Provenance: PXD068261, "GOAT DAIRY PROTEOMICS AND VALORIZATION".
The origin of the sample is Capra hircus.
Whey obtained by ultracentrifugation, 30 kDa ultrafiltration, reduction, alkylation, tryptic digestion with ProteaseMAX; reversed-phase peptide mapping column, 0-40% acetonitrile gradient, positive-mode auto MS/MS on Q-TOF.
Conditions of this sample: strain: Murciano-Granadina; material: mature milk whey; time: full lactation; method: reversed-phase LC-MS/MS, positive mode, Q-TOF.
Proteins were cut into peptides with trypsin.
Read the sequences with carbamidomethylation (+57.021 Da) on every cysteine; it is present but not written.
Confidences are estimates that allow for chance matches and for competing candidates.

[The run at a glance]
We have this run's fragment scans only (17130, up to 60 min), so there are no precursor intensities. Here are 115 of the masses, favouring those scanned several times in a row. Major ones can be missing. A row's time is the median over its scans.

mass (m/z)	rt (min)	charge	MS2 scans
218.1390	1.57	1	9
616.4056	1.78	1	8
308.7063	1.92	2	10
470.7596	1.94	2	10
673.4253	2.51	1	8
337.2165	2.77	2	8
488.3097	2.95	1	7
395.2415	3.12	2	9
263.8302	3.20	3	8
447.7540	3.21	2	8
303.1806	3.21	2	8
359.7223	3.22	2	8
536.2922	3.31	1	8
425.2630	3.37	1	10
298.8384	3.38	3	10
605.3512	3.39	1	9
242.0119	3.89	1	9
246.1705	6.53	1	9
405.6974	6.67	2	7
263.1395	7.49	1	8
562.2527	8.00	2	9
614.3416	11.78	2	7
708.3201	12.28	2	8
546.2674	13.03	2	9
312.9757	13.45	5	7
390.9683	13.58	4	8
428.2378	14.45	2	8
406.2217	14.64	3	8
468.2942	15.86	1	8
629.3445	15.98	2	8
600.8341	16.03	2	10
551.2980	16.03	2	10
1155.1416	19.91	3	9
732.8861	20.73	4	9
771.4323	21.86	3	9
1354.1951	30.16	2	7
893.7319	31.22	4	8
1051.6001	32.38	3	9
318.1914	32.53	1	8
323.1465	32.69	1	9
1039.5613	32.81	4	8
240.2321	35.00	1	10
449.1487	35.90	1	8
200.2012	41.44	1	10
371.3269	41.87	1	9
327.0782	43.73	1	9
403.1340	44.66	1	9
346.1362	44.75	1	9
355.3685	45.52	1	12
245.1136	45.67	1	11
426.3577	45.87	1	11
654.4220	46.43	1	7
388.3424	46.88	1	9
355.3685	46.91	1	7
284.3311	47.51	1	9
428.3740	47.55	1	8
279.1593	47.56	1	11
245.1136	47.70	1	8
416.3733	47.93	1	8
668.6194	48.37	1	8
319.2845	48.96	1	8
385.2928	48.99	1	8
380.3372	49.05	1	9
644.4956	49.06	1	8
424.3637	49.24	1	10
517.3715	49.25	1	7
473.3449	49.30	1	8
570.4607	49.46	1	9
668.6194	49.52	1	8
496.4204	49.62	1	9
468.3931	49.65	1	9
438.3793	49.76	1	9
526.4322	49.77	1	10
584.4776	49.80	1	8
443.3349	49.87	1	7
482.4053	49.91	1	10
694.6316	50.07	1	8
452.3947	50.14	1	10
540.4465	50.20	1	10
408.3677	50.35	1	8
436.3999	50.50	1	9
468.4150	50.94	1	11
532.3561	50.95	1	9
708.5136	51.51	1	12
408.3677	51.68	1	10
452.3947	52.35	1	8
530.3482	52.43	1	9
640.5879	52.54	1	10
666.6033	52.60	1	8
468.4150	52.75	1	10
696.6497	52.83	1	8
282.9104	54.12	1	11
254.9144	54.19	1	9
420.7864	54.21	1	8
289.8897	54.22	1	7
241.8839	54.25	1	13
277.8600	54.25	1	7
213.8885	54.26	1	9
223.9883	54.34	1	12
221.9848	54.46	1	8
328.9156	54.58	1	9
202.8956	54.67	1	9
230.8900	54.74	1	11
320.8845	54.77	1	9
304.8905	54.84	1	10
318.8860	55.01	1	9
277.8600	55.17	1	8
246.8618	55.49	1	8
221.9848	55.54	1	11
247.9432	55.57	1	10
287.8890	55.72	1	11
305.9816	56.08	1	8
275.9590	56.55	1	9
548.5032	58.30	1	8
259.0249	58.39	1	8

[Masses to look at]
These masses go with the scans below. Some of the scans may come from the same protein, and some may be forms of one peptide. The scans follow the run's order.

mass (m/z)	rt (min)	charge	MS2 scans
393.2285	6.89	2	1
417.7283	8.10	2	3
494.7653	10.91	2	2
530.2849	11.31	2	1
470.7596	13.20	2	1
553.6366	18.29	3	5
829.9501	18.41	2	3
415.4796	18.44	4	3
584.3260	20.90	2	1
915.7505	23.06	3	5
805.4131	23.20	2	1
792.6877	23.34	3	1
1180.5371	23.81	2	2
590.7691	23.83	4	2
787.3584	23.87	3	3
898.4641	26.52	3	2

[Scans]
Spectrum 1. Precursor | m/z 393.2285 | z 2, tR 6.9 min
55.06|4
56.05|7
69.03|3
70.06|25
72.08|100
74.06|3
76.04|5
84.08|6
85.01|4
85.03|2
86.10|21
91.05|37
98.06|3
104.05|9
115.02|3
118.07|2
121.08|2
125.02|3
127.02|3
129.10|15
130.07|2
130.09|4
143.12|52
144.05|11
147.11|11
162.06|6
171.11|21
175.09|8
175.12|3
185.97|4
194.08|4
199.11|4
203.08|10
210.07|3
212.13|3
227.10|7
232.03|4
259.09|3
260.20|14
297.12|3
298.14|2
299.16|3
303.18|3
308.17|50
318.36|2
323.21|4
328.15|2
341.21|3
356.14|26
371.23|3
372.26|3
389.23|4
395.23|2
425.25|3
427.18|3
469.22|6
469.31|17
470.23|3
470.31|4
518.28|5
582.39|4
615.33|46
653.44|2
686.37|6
Candidates, best first:
#1 VAPEEIK 90%
Marked peaks: 70.06 is Imm-P, 72.08 is Imm-V, 84.08 is Imm-K-NH3, 86.10 is Imm-L/I, 129.10 is y1-H2O, 130.09 is y1-NH3, 143.12 is a2, 147.11 is y1, 171.11 is b2, 259.09 is internal-EE, 260.20 is y2, 298.14 is internal-APE, 299.16 is y5-H2O 2+, 308.17 is y5 2+, 356.14 is internal-PEE, 371.23 is y3-H2O, 389.23 is y3, 427.18 is internal-APEE, 469.22 is internal-PEEI, 518.28 is y4, 615.33 is y5, 686.37 is y6

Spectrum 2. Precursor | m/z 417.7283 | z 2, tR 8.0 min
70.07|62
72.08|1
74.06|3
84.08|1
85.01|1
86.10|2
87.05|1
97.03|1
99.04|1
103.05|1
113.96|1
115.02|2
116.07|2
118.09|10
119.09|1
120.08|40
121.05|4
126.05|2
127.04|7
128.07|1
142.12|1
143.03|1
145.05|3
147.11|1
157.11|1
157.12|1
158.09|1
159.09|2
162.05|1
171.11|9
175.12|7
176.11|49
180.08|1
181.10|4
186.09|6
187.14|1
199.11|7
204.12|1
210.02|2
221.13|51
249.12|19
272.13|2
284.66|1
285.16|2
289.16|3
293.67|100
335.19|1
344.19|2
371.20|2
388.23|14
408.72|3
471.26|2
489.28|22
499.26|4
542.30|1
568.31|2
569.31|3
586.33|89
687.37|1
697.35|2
Candidates, best first:
#1 FTPTVNR 99%
Marked peaks: 70.07 is Imm-P, 72.08 is Imm-V, 74.06 is Imm-T, 120.08 is Imm-F, 157.11 is y1-H2O, 158.09 is y1-NH3, 171.11 is internal-TP-CO, 175.12 is y1, 181.10 is internal-TP-H2O, 199.11 is internal-TP, 221.13 is a2, 249.12 is b2, 284.66 is y5-H2O 2+, 289.16 is y2, 293.67 is y5 2+, 335.19 is y6-H2O 2+, 344.19 is y6 2+, 371.20 is y3-NH3, 388.23 is y3, 408.72 is p-H2O 2+, 489.28 is y4, 569.31 is y5-NH3, 586.33 is y5

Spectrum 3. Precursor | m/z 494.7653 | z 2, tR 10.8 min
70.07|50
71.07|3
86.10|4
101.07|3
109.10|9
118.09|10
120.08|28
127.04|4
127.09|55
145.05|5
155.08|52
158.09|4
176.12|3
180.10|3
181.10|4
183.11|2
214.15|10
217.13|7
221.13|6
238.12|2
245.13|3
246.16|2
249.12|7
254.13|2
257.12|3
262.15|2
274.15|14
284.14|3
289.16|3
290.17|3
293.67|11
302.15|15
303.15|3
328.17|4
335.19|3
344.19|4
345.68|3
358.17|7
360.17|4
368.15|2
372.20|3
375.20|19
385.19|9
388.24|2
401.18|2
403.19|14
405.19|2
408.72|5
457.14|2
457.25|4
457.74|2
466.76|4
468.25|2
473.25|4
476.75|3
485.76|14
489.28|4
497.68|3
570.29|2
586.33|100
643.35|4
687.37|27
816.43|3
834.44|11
Relative to scan 2, the neutral mass is about 154.07 Da heavier. The peaks in common include that scan's y2, y3, y4, y5, y5 2+ and y6 2+. Shifted by that mass: scan 2's b2 to 403.19 (b4 here).
Candidates, best first:
#1 GPFTPTVNR 99%
Marked peaks: 70.07 is Imm-P, 71.07 is Imm-P 13C, 120.08 is Imm-F, 127.09 is a2, 155.08 is b2, 158.09 is y1-NH3, 245.13 is internal-PF, 249.12 is internal-FT, 274.15 is a3, 284.14 is b3-H2O, 289.16 is y2, 293.67 is y5 2+, 302.15 is b3, 335.19 is y6-H2O 2+, 344.19 is y6 2+, 375.20 is a4, 385.19 is b4-H2O, 388.24 is y3, 403.19 is b4, 408.72 is y7-H2O 2+, 457.25 is y8-H2O 2+, 457.74 is y8-NH3 2+, 485.76 is p-H2O 2+, 489.28 is y4, 586.33 is y5, 687.37 is y6, 816.43 is y7-H2O, 834.44 is y7

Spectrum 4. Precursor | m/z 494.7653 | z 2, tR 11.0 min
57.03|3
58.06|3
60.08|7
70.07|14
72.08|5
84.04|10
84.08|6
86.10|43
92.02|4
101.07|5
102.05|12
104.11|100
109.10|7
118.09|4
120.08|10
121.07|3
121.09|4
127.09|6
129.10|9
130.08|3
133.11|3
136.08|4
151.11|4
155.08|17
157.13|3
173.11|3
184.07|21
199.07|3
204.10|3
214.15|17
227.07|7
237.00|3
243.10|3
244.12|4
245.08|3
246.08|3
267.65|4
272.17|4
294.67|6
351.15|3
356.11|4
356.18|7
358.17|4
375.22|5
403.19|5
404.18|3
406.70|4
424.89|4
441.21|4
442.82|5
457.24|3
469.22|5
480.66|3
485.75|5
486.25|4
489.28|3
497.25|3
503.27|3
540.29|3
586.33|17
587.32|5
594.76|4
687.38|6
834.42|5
The same precursor as scan 3 and at about the same time. Shared peaks include that scan's b2, b4, y4, y5 and y6.
Candidates, best first:
#1 GPFTPTVNR 55%
Marked peaks: 70.07 is Imm-P, 72.08 is Imm-V, 120.08 is Imm-F, 127.09 is a2, 155.08 is b2, 403.19 is b4, 457.24 is y8-H2O 2+, 485.75 is p-H2O 2+, 486.25 is p-NH3 2+, 489.28 is y4, 586.33 is y5, 687.38 is y6

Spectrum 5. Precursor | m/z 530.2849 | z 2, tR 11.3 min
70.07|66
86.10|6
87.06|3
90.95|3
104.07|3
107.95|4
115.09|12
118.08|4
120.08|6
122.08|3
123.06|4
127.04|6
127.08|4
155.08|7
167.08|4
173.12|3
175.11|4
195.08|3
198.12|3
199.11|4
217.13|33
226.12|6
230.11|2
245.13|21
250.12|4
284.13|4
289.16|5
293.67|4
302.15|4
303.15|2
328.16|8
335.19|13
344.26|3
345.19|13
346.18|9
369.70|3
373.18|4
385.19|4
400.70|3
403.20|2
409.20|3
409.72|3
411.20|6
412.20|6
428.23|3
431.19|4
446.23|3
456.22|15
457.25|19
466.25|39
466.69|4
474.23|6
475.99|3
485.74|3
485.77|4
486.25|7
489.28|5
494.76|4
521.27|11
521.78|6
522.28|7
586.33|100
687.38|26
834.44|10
Relative to scan 3, this peptide measures about 71.04 Da heavier. The peaks in common include that scan's y2, y4, y5, y5 2+, y6 and y7. Moved by the same mass: that scan's b2 to 226.12 (b3 here), b3 to 373.18 (b4 here), b4 to 474.23 (b5 here).
Candidates, best first:
#1 AGPFTPTVNR 99%
Marked peaks: 70.07 is Imm-P, 120.08 is Imm-F, 175.11 is y1, 217.13 is internal-PF-CO, 226.12 is b3, 245.13 is internal-PF, 289.16 is y2, 293.67 is y5 2+, 302.15 is internal-GPF, 335.19 is y6-H2O 2+, 345.19 is a4, 373.18 is b4, 403.20 is internal-GPFT, 456.22 is b5-H2O, 457.25 is y8-H2O 2+, 466.25 is y8 2+, 474.23 is b5, 485.77 is y9-H2O 2+, 486.25 is y9-NH3 2+, 489.28 is y4, 494.76 is y9 2+, 521.27 is p-H2O 2+, 586.33 is y5, 687.38 is y6, 834.44 is y7

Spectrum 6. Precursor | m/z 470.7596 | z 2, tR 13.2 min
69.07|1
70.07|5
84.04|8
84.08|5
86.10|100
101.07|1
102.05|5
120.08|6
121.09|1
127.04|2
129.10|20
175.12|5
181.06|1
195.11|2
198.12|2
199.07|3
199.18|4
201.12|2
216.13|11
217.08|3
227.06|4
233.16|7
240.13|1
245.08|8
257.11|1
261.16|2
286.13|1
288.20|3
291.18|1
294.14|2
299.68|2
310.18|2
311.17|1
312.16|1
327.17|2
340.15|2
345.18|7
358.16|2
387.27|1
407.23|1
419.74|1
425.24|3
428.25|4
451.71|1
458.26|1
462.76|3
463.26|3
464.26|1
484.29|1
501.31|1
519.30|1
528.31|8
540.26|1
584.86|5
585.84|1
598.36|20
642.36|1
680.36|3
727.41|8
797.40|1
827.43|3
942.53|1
Candidates, best first: none found

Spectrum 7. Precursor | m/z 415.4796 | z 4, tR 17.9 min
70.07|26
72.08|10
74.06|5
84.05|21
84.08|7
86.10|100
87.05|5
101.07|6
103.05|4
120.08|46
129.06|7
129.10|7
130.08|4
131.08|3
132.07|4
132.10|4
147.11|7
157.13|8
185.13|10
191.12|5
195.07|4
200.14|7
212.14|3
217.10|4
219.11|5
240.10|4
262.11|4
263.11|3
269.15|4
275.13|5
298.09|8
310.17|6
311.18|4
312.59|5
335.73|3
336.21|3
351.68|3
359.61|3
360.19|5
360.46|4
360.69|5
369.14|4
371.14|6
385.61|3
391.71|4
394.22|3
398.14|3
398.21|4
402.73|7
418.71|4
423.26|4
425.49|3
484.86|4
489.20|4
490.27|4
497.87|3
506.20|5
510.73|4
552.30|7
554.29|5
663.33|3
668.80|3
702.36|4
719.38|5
Candidates, best first:
#1 KHEPINIFQEIYK 75%
Marked peaks: 70.07 is Imm-P, 74.06 is y1 2+, 84.08 is Imm-K-NH3, 86.10 is Imm-L/I, 87.05 is Imm-N, 101.07 is Imm-Q, 120.08 is Imm-F, 129.10 is y1-H2O, 147.11 is y1, 310.17 is y2, 351.68 is b6-NH3 2+, 360.19 is b6 2+, 423.26 is y3, 490.27 is b8 2+, 552.30 is y4, 554.29 is b9 2+, 663.33 is y5-NH3, 702.36 is b6-NH3, 719.38 is b6

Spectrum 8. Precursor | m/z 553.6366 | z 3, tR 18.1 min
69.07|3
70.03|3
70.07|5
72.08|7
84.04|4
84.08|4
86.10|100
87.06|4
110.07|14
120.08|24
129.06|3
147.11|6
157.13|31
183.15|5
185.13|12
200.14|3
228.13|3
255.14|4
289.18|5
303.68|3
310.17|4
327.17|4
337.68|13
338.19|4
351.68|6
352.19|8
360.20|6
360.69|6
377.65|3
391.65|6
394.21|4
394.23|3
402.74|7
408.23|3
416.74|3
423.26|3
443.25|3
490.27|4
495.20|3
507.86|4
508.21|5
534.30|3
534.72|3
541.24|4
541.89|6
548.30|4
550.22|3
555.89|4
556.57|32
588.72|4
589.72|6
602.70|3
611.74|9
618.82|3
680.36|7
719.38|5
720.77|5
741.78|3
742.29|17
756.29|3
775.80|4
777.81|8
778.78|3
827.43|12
Candidates, best first:
#1 KHEPINIFQEIYK 98%
Marked peaks: 70.07 is Imm-P, 84.04 is Imm-E-H2O, 84.08 is Imm-K-NH3, 86.10 is Imm-L/I, 87.06 is Imm-N, 110.07 is Imm-H, 120.08 is Imm-F, 147.11 is y1, 228.13 is internal-IN, 310.17 is y2, 351.68 is b6-NH3 2+, 360.20 is b6 2+, 408.23 is b7-NH3 2+, 416.74 is b7 2+, 423.26 is y3, 490.27 is b8 2+, 534.30 is y4-H2O, 618.82 is b10 2+, 680.36 is y5, 719.38 is b6, 827.43 is y6

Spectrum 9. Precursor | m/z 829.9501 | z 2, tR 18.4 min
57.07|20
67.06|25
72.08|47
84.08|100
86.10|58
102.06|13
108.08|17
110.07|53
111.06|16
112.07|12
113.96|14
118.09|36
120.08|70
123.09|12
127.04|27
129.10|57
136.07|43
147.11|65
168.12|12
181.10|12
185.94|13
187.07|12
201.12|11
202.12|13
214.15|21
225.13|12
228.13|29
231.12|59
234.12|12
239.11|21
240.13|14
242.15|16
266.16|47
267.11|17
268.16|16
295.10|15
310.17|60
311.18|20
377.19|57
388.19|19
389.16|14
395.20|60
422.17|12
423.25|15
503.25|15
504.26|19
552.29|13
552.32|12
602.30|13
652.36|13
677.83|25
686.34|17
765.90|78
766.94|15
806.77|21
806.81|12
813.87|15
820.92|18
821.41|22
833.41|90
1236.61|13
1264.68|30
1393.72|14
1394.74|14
Candidates, best first:
#1 KHEPINIFQEIYK 99%
Marked peaks: 84.08 is Imm-K-NH3, 86.10 is Imm-L/I, 110.07 is Imm-H, 120.08 is Imm-F, 136.07 is Imm-Y, 147.11 is y1, 266.16 is b2, 310.17 is y2, 377.19 is b3-H2O, 395.20 is b3, 423.25 is y3, 552.29 is y4, 765.90 is y12 2+, 820.92 is p-H2O 2+, 821.41 is p-NH3 2+, 1236.61 is b10, 1264.68 is y10, 1393.72 is y11, 1394.74 is y11 13C

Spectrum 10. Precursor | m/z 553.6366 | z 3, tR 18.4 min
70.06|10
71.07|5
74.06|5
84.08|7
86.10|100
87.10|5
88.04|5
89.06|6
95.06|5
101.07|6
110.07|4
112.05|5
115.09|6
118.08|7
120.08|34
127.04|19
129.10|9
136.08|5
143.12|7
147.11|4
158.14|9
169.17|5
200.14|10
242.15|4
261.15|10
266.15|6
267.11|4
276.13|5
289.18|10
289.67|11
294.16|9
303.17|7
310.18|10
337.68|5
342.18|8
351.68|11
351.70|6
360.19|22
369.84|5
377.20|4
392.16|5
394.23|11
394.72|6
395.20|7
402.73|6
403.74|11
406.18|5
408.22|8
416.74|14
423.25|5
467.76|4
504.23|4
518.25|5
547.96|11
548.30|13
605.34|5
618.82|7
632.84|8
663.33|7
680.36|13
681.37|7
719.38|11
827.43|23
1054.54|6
Same precursor as scan 8 and at about the same time. The peaks in common include scan 8's b6 2+, b7 2+, b10 2+, y1, y2, y3, y5 and y6.
Candidates, best first:
#1 KHEPINIFQEIYK 99%
Marked peaks: 70.06 is Imm-P, 74.06 is y1 2+, 84.08 is Imm-K-NH3, 86.10 is Imm-L/I, 101.07 is Imm-Q, 110.07 is Imm-H, 120.08 is Imm-F, 129.10 is y1-H2O, 136.08 is Imm-Y, 147.11 is y1, 267.11 is internal-HE, 294.16 is b5-H2O 2+, 303.17 is b5 2+, 310.18 is y2, 351.68 is b6-NH3 2+, 360.19 is b6 2+, 377.20 is b3-H2O, 395.20 is b3, 408.22 is b7-NH3 2+, 416.74 is b7 2+, 423.25 is y3, 547.96 is p-NH3 3+, 548.30 is p-NH3 3+ 13C, 605.34 is b5, 618.82 is b10 2+, 632.84 is y10 2+, 663.33 is y5-NH3, 680.36 is y5, 719.38 is b6, 827.43 is y6, 1054.54 is y8

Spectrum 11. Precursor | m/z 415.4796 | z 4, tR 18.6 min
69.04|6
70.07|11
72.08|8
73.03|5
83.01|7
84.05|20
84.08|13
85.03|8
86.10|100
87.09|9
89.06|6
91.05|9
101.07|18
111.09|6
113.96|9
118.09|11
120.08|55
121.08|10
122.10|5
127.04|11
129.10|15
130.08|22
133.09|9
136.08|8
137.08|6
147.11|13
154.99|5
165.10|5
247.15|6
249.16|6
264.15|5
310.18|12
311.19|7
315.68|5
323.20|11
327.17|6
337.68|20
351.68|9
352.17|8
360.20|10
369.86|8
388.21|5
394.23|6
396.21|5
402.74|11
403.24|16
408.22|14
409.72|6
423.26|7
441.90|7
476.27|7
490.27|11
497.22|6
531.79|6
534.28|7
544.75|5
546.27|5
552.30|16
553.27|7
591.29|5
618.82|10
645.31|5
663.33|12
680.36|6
The same neutral mass as scan 8, at another charge and at about the same time. The peaks in common include scan 8's b6 2+, b8 2+, b10 2+, y1, y2, y3 and y5.
Candidates, best first:
#1 KHEPINIFQEIYK 99%
Marked peaks: 70.07 is Imm-P, 84.05 is Imm-E-H2O, 84.08 is Imm-K-NH3, 86.10 is Imm-L/I, 101.07 is Imm-Q, 120.08 is Imm-F, 130.08 is y1-NH3, 136.08 is Imm-Y, 147.11 is y1, 310.18 is y2, 351.68 is b6-NH3 2+, 360.20 is b6 2+, 408.22 is b7-NH3 2+, 423.26 is y3, 490.27 is b8 2+, 552.30 is y4, 618.82 is b10 2+, 663.33 is y5-NH3, 680.36 is y5

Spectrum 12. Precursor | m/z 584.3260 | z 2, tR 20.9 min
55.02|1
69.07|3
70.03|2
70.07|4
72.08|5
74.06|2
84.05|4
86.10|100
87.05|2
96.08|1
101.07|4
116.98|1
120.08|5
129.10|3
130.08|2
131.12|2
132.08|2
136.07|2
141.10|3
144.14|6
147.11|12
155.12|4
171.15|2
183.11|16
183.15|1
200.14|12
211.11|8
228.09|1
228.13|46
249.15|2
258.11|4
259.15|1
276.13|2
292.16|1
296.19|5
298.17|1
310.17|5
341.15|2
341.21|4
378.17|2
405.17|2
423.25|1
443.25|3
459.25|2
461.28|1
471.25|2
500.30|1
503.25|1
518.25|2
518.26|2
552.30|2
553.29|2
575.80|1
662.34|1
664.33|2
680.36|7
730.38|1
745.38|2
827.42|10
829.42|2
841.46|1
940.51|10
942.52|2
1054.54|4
Relative to scan 9, this peptide measures about 491.25 Da lighter. The peaks in common include that scan's y1, y2 and y4. Moved by the same mass: that scan's b10 to 745.38 (b6 here).
Candidates, best first:
#1 INIFQEIYK 99%
Marked peaks: 86.10 is Imm-L/I, 101.07 is Imm-Q, 120.08 is Imm-F, 130.08 is y1-NH3, 136.07 is Imm-Y, 147.11 is y1, 200.14 is a2, 211.11 is b2-NH3, 228.13 is b2, 258.11 is internal-QE, 292.16 is y2-H2O, 310.17 is y2, 341.21 is b3, 405.17 is internal-FQE, 471.25 is b4-NH3, 552.30 is y4, 575.80 is p-NH3 2+, 662.34 is y5-H2O, 680.36 is y5, 745.38 is b6, 827.42 is y6, 940.51 is y7, 1054.54 is y8

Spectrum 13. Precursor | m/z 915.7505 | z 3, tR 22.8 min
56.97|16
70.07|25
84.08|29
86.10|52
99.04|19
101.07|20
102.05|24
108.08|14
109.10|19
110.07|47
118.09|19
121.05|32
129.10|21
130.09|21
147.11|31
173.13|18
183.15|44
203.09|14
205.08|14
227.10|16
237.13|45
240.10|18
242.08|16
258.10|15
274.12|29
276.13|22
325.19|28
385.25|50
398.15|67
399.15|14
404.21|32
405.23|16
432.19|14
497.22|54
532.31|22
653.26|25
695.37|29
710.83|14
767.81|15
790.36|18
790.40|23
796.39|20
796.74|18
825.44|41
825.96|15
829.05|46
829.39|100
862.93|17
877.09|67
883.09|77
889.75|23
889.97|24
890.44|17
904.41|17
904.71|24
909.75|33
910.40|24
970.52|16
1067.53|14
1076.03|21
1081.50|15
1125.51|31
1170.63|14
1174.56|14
Candidates, best first:
#1 MEHVSS(+79.97)SEEPINIFQEIYKQEK 40%
#2 MEHVSSS(+79.97)EEPINIFQEIYKQEK 40%
#3 MEHVS(+79.97)SSEEPINIFQEIYKQEK 10%
These differ only in where the modification sits.
Marked peaks (top candidate): 70.07 is Imm-P, 84.08 is Imm-K-NH3, 86.10 is Imm-L/I, 101.07 is Imm-Q, 102.05 is Imm-E, 110.07 is Imm-H, 129.10 is y1-H2O, 130.09 is y1-NH3, 147.11 is y1, 325.19 is internal-PIN, 398.15 is b3, 404.21 is y3, 497.22 is b4, 532.31 is y4, 653.26 is b6-H3PO4, 695.37 is y5, 825.44 is y13 2+, 883.09 is p-H3PO4 3+, 889.97 is y14 2+, 909.75 is p-H2O 3+, 1076.03 is y18-H3PO4 2+, 1081.50 is y17 2+, 1174.56 is y19 2+

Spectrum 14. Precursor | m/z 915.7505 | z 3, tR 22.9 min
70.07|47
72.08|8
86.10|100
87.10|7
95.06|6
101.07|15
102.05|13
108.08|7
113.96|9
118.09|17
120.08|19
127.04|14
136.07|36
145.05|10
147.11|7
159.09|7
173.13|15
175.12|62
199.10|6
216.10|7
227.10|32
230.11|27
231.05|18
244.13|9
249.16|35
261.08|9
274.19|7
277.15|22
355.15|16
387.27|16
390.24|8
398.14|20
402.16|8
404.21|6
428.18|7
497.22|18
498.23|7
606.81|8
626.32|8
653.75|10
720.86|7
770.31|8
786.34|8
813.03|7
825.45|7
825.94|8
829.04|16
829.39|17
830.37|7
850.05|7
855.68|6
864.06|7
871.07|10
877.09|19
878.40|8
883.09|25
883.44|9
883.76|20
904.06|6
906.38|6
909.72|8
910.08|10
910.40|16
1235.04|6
Candidates, best first: unidentified

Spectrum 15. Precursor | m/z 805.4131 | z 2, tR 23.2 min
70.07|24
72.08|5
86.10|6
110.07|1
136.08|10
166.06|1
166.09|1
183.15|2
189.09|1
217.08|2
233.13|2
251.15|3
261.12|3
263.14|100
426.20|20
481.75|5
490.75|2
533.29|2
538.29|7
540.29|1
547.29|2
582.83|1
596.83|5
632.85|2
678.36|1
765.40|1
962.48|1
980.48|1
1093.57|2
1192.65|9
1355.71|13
Candidates, best first:
#1 SEEPINIFQEIYK 50%
Marked peaks: 70.07 is Imm-P, 86.10 is Imm-L/I, 136.08 is Imm-Y, 189.09 is a2, 217.08 is b2, 632.85 is y10 2+

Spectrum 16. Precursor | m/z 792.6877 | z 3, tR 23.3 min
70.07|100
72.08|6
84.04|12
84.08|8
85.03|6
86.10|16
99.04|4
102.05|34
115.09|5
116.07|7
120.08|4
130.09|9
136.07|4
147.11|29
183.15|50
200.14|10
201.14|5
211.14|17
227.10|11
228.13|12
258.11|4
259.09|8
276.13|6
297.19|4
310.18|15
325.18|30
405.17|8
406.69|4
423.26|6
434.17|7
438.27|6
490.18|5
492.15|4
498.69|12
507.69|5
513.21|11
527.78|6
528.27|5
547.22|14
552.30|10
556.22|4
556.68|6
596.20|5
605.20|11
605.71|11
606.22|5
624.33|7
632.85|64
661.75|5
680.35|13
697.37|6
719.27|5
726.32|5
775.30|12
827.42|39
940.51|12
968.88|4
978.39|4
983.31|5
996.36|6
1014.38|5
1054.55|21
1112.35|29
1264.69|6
Compared with scan 12, this peptide measures about 1208.40 Da heavier. Recurring here: scan 12's y1, y2, y4, y5, y6, y7 and y8.
Candidates, best first:
#1 M(+15.99)EHVS(+79.97)SSEEPINIFQEIYK 50%
#2 M(+15.99)EHVSS(+79.97)SEEPINIFQEIYK 25%
#3 M(+15.99)EHVSSS(+79.97)EEPINIFQEIYK 15%
#4 MEH(+15.99)VSS(+79.97)SEEPINIFQEIYK 5%
These differ only in where the modification sits.
Marked peaks (top candidate): 70.07 is Imm-P, 72.08 is Imm-V, 84.04 is Imm-E-H2O, 84.08 is Imm-K-NH3, 86.10 is Imm-L/I, 102.05 is Imm-E, 120.08 is Imm-F, 130.09 is y1-NH3, 136.07 is Imm-Y, 147.11 is y1, 183.15 is internal-PI-CO, 200.14 is internal-IN-CO, 211.14 is internal-PI, 227.10 is internal-EP, 228.13 is internal-IN, 258.11 is internal-QE, 259.09 is internal-EE, 276.13 is internal-FQ, 310.18 is y2, 325.18 is internal-PIN, 405.17 is internal-FQE, 423.26 is y3, 438.27 is internal-PINI, 492.15 is b8 2+, 507.69 is b9-H3PO4 2+, 513.21 is b4, 527.78 is y8 2+, 552.30 is y4, 556.22 is b10-H3PO4 2+, 556.68 is b9 2+, 596.20 is b10-H2O 2+, 605.20 is b10 2+, 605.71 is b10 2+ 13C, 624.33 is y10-NH3 2+, 632.85 is y10 2+, 661.75 is b11 2+, 680.35 is y5, 697.37 is y11 2+, 726.32 is b13-H3PO4 2+, 775.30 is b13 2+, 827.42 is y6, 940.51 is y7, 968.88 is b16-NH3 2+, 983.31 is b8, 1014.38 is b9-H3PO4, 1054.55 is y8, 1112.35 is b9, 1264.69 is y10

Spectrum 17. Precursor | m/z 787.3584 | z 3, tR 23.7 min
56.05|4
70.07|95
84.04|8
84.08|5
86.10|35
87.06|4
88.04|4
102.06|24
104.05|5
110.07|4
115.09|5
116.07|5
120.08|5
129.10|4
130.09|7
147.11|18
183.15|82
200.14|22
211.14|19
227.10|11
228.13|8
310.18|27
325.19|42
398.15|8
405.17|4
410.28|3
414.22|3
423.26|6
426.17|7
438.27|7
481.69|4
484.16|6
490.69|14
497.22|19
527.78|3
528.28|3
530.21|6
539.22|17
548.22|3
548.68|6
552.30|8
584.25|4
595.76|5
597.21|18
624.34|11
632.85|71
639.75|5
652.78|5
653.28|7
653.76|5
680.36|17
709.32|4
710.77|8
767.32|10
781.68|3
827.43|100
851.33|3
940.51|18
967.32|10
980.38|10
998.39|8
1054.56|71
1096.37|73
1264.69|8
Relative to scan 12, this peptide measures about 1192.42 Da heavier. The peaks in common include scan 12's y1, y2, y4, y5, y6, y7 and y8.
Candidates, best first:
#1 MEHVSS(+79.97)SEEPINIFQEIYK 60%
#2 MEHVSSS(+79.97)EEPINIFQEIYK 30%
These differ only in where the modification sits.
Marked peaks (top candidate): 70.07 is Imm-P, 84.04 is Imm-E-H2O, 84.08 is Imm-K-NH3, 86.10 is Imm-L/I, 87.06 is Imm-N, 102.06 is Imm-E, 104.05 is Imm-M, 110.07 is Imm-H, 120.08 is Imm-F, 129.10 is y1-H2O, 130.09 is y1-NH3, 147.11 is y1, 183.15 is internal-PI-CO, 200.14 is internal-IN-CO, 211.14 is internal-PI, 227.10 is internal-EP, 228.13 is internal-IN, 310.18 is y2, 325.19 is internal-PIN, 398.15 is b3, 405.17 is internal-FQE, 414.22 is y6 2+, 423.26 is y3, 438.27 is internal-PINI, 484.16 is b8 2+, 497.22 is b4, 527.78 is y8 2+, 528.28 is y8 2+ 13C, 548.22 is b10-H3PO4 2+, 548.68 is b9 2+, 552.30 is y4, 584.25 is b5, 597.21 is b10 2+, 624.34 is y10-NH3 2+, 632.85 is y10 2+, 653.28 is b6-H3PO4, 653.76 is b11 2+, 680.36 is y5, 710.77 is b12 2+, 767.32 is b13 2+, 781.68 is p-NH3 3+, 827.43 is y6, 940.51 is y7, 967.32 is b8, 998.39 is b9-H3PO4, 1054.56 is y8, 1096.37 is b9, 1264.69 is y10

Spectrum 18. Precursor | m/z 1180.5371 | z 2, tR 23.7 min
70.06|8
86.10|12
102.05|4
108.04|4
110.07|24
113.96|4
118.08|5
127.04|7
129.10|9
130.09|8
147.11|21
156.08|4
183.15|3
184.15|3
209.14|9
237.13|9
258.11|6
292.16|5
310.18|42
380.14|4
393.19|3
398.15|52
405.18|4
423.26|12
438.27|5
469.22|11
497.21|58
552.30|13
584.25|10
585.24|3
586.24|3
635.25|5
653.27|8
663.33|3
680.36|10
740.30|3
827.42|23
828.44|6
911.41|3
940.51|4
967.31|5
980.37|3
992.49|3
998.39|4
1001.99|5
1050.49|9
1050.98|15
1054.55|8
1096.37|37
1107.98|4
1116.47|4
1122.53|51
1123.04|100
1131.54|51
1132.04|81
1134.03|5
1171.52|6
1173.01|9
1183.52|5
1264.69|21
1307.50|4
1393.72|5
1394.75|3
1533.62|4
Compared with scan 12, this peptide measures about 1192.42 Da heavier. The peaks in common include scan 12's y1, y2, y4, y5, y6, y7 and y8. Moved by the same mass: that scan's b3 to 1533.62 (b13 here).
Candidates, best first:
#1 MEHVSS(+79.97)SEEPINIFQEIYK 65%
#2 MEHVSSS(+79.97)EEPINIFQEIYK 30%
These differ only in where the modification sits.
Marked peaks (top candidate): 70.06 is Imm-P, 86.10 is Imm-L/I, 102.05 is Imm-E, 110.07 is Imm-H, 129.10 is y1-H2O, 130.09 is y1-NH3, 147.11 is y1, 209.14 is internal-HV-CO, 237.13 is internal-HV, 258.11 is internal-QE, 292.16 is y2-H2O, 310.18 is y2, 380.14 is b3-H2O, 398.15 is b3, 405.18 is internal-FQE, 423.26 is y3, 438.27 is internal-PINI, 469.22 is a4, 497.21 is b4, 552.30 is y4, 584.25 is b5, 653.27 is b6-H3PO4, 663.33 is y5-NH3, 680.36 is y5, 740.30 is b7-H3PO4, 827.42 is y6, 940.51 is y7, 967.31 is b8, 998.39 is b9-H3PO4, 1050.49 is y17 2+, 1054.55 is y8, 1096.37 is b9, 1131.54 is p-H3PO4 2+, 1132.04 is p-H3PO4 2+ 13C, 1171.52 is p-H2O 2+, 1264.69 is y10, 1393.72 is y11, 1533.62 is b13

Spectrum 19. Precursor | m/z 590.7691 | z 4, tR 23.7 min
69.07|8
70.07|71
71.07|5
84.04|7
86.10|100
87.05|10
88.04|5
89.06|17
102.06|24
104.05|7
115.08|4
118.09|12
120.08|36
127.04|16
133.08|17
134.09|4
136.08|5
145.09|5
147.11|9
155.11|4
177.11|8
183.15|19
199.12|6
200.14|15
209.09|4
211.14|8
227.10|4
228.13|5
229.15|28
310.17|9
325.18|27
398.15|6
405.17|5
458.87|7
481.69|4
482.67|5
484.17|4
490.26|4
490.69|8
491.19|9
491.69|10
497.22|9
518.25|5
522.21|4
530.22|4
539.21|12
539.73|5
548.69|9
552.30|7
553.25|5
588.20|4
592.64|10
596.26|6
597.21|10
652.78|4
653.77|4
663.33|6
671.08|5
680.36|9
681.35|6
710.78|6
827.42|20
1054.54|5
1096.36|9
Candidates, best first:
#1 MEHVSSS(+79.97)EEPINIFQEIYK 35%
#2 MEHVSS(+79.97)SEEPINIFQEIYK 30%
#3 MEHVS(+79.97)SSEEPINIFQEIYK 30%
These differ only in where the modification sits.
Marked peaks (top candidate): 70.07 is Imm-P, 71.07 is Imm-P 13C, 86.10 is Imm-L/I, 87.05 is Imm-N, 102.06 is Imm-E, 104.05 is Imm-M, 120.08 is Imm-F, 136.08 is Imm-Y, 147.11 is y1, 183.15 is internal-PI-CO, 200.14 is internal-IN-CO, 209.09 is internal-EP-H2O, 211.14 is internal-PI, 227.10 is internal-EP, 228.13 is internal-IN, 310.17 is y2, 325.18 is internal-PIN, 398.15 is b3, 484.17 is b8 2+, 497.22 is b4, 548.69 is b9 2+, 552.30 is y4, 588.20 is b10-H2O 2+, 597.21 is b10 2+, 653.77 is b11 2+, 663.33 is y5-NH3, 680.36 is y5, 710.78 is b12 2+, 827.42 is y6, 1054.54 is y8, 1096.36 is b9

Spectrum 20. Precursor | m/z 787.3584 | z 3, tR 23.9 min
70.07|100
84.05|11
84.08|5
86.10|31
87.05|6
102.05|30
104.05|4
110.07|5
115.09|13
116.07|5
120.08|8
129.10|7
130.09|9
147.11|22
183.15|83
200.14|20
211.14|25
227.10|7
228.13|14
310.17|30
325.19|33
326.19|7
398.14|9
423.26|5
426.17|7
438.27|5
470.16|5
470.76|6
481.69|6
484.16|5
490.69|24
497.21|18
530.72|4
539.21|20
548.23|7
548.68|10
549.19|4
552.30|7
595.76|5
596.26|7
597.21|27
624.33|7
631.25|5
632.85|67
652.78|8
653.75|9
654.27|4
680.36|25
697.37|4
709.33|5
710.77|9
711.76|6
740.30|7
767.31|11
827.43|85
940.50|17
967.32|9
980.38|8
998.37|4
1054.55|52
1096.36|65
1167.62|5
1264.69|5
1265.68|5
Candidates, best first:
#1 MEHVS(+79.97)SSEEPINIFQEIYK 45%
#2 MEHVSS(+79.97)SEEPINIFQEIYK 35%
#3 MEHVSSS(+79.97)EEPINIFQEIYK 20%
These differ only in where the modification sits.
Marked peaks (top candidate): 70.07 is Imm-P, 84.05 is Imm-E-H2O, 84.08 is Imm-K-NH3, 86.10 is Imm-L/I, 87.05 is Imm-N, 102.05 is Imm-E, 104.05 is Imm-M, 110.07 is Imm-H, 120.08 is Imm-F, 129.10 is y1-H2O, 130.09 is y1-NH3, 147.11 is y1, 183.15 is internal-PI-CO, 200.14 is internal-IN-CO, 211.14 is internal-PI, 227.10 is internal-EP, 228.13 is internal-IN, 310.17 is y2, 325.19 is internal-PIN, 398.14 is b3, 423.26 is y3, 438.27 is internal-PINI, 470.76 is y7 2+, 484.16 is b8 2+, 497.21 is b4, 548.23 is b10-H3PO4 2+, 548.68 is b9 2+, 552.30 is y4, 597.21 is b10 2+, 624.33 is y10-NH3 2+, 632.85 is y10 2+, 653.75 is b11 2+, 680.36 is y5, 697.37 is y11 2+, 710.77 is b12 2+, 740.30 is b7-H3PO4, 767.31 is b13 2+, 827.43 is y6, 940.50 is y7, 967.32 is b8, 998.37 is b9-H3PO4, 1054.55 is y8, 1096.36 is b9, 1167.62 is y9, 1264.69 is y10

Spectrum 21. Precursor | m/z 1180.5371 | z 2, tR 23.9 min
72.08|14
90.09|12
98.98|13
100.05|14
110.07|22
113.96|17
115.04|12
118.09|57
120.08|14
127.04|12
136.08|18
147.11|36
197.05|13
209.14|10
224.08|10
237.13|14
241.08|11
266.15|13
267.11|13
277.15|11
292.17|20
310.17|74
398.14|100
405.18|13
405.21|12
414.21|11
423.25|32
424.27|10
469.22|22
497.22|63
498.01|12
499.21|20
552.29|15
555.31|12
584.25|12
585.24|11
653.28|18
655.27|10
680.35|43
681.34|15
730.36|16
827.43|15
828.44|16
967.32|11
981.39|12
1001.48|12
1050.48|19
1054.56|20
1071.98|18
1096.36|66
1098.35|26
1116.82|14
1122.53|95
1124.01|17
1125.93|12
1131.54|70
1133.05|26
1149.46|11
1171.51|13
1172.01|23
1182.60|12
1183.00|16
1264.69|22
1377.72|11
Against scan 12, this peptide measures about 1192.42 Da heavier. Shared peaks include scan 12's y1, y2, y5, y6 and y8.
Candidates, best first:
#1 MEHVSS(+79.97)SEEPINIFQEIYK 60%
#2 MEHVSSS(+79.97)EEPINIFQEIYK 20%
#3 MEHVS(+79.97)SSEEPINIFQEIYK 15%
These differ only in where the modification sits.
Marked peaks (top candidate): 72.08 is Imm-V, 110.07 is Imm-H, 136.08 is Imm-Y, 147.11 is y1, 209.14 is internal-HV-CO, 237.13 is internal-HV, 267.11 is internal-EH, 292.17 is y2-H2O, 310.17 is y2, 398.14 is b3, 423.25 is y3, 469.22 is a4, 497.22 is b4, 584.25 is b5, 653.28 is b6-H3PO4, 680.35 is y5, 827.43 is y6, 828.44 is y6 13C, 967.32 is b8, 1001.48 is y17-H3PO4 2+, 1050.48 is y17 2+, 1054.56 is y8, 1096.36 is b9, 1131.54 is p-H3PO4 2+, 1171.51 is p-H2O 2+, 1172.01 is p-NH3 2+, 1264.69 is y10

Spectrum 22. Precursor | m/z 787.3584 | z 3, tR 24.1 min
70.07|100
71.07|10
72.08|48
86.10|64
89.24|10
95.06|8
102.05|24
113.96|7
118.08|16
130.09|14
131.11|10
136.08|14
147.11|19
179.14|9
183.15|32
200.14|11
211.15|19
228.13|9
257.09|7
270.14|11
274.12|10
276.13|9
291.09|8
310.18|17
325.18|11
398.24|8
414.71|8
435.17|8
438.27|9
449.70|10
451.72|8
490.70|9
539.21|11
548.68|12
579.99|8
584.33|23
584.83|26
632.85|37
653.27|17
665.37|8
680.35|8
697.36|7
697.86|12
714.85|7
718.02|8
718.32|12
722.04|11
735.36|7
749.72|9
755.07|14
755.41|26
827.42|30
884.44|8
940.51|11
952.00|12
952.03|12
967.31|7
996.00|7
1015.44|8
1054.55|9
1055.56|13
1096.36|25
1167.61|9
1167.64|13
Relative to scan 12, this peptide measures about 1192.42 Da heavier. Recurring here: that scan's y1, y2, y5, y6, y7 and y8.
Candidates, best first:
#1 MEHVS(+79.97)SSEEPINIFQEIYK 60%
#2 MEHVSS(+79.97)SEEPINIFQEIYK 25%
#3 MEHVSSS(+79.97)EEPINIFQEIYK 10%
These differ only in where the modification sits.
Marked peaks (top candidate): 70.07 is Imm-P, 71.07 is Imm-P 13C, 72.08 is Imm-V, 86.10 is Imm-L/I, 102.05 is Imm-E, 130.09 is y1-NH3, 136.08 is Imm-Y, 147.11 is y1, 276.13 is internal-FQ, 310.18 is y2, 325.18 is internal-PIN, 435.17 is b8-H3PO4 2+, 438.27 is internal-PINI, 548.68 is b9 2+, 584.33 is y9 2+, 632.85 is y10 2+, 653.27 is b6-H3PO4, 680.35 is y5, 697.36 is y11 2+, 718.32 is b13-H3PO4 2+, 827.42 is y6, 940.51 is y7, 967.31 is b8, 1054.55 is y8, 1096.36 is b9, 1167.64 is y9

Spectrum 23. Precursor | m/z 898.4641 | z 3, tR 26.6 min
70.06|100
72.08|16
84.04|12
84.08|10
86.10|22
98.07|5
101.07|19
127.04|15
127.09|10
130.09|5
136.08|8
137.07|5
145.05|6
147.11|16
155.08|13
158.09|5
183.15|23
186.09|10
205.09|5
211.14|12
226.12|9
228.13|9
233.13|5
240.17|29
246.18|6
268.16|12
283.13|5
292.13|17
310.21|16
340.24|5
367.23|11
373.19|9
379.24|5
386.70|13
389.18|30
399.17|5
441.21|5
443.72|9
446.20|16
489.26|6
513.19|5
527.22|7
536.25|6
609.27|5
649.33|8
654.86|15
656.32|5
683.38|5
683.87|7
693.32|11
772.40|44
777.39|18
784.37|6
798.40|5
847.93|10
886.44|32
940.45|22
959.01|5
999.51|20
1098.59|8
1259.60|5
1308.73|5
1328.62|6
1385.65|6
Candidates, best first:
#1 FPQYLQYPYQGPIVLNPWDQVK 99%
Marked peaks: 70.06 is Imm-P, 72.08 is Imm-V, 84.04 is Imm-Q-NH3, 84.08 is Imm-K-NH3, 86.10 is Imm-L/I, 101.07 is Imm-Q, 127.09 is internal-GP-CO, 130.09 is y1-NH3, 136.08 is Imm-Y, 147.11 is y1, 155.08 is internal-GP, 158.09 is internal-QG-CO, 183.15 is internal-PI-CO, 186.09 is internal-QG, 211.14 is internal-PI, 226.12 is internal-PQ, 268.16 is internal-GPI, 292.13 is internal-QY, 310.21 is internal-PIV, 367.23 is internal-GPIV, 373.19 is b3, 386.70 is y6 2+, 389.18 is internal-PQY, 446.20 is internal-PYQG, 489.26 is y4, 527.22 is internal-PWDQ, 536.25 is b4, 649.33 is b5, 654.86 is y11 2+, 683.38 is y12 2+, 772.40 is y6, 777.39 is b6, 886.44 is y7, 940.45 is b7, 959.01 is y16 2+, 999.51 is y8, 1098.59 is y9, 1308.73 is y11, 1328.62 is b10, 1385.65 is b11

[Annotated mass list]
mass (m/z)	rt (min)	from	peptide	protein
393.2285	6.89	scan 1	VAPEEIK	CSN1S2
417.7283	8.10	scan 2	FTPTVNR	CSN1S2
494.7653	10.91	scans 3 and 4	GPFTPTVNR	CSN1S2
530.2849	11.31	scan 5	AGPFTPTVNR	CSN1S2
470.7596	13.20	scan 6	not assigned	-
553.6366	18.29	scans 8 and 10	KHEPINIFQEIYK	a variant or close relative of CSN1S2
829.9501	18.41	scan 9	KHEPINIFQEIYK	a variant or close relative of CSN1S2
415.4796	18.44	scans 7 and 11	KHEPINIFQEIYK	a variant or close relative of CSN1S2
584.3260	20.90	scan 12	INIFQEIYK	CSN1S2
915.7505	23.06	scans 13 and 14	MEHVSS(+79.97)SEEPINIFQEIYKQEK (site uncertain)	CSN1S2
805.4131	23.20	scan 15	SEEPINIFQEIYK (only a guess)	CSN1S2, if the peptide is right
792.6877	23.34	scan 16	M(+15.99)EHVS(+79.97)SSEEPINIFQEIYK (site uncertain)	CSN1S2
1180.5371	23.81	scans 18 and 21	MEHVSS(+79.97)SEEPINIFQEIYK (site uncertain)	CSN1S2
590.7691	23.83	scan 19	MEHVSSS(+79.97)EEPINIFQEIYK (site uncertain)	CSN1S2
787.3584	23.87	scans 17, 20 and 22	MEHVSS(+79.97)SEEPINIFQEIYK (site uncertain)	CSN1S2
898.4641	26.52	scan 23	FPQYLQYPYQGPIVLNPWDQVK	CSN1S2

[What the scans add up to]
- Scans 1, 2, 3, 5, 8, 9, 10, 11, 12, 13, 16, 17, 18, 19, 20, 21, 22 and 23: 9 peptides of Alpha-S2-casein (CSN1S2, P33049) or of its close relatives. Scans 4, 7 and 15 may belong here too.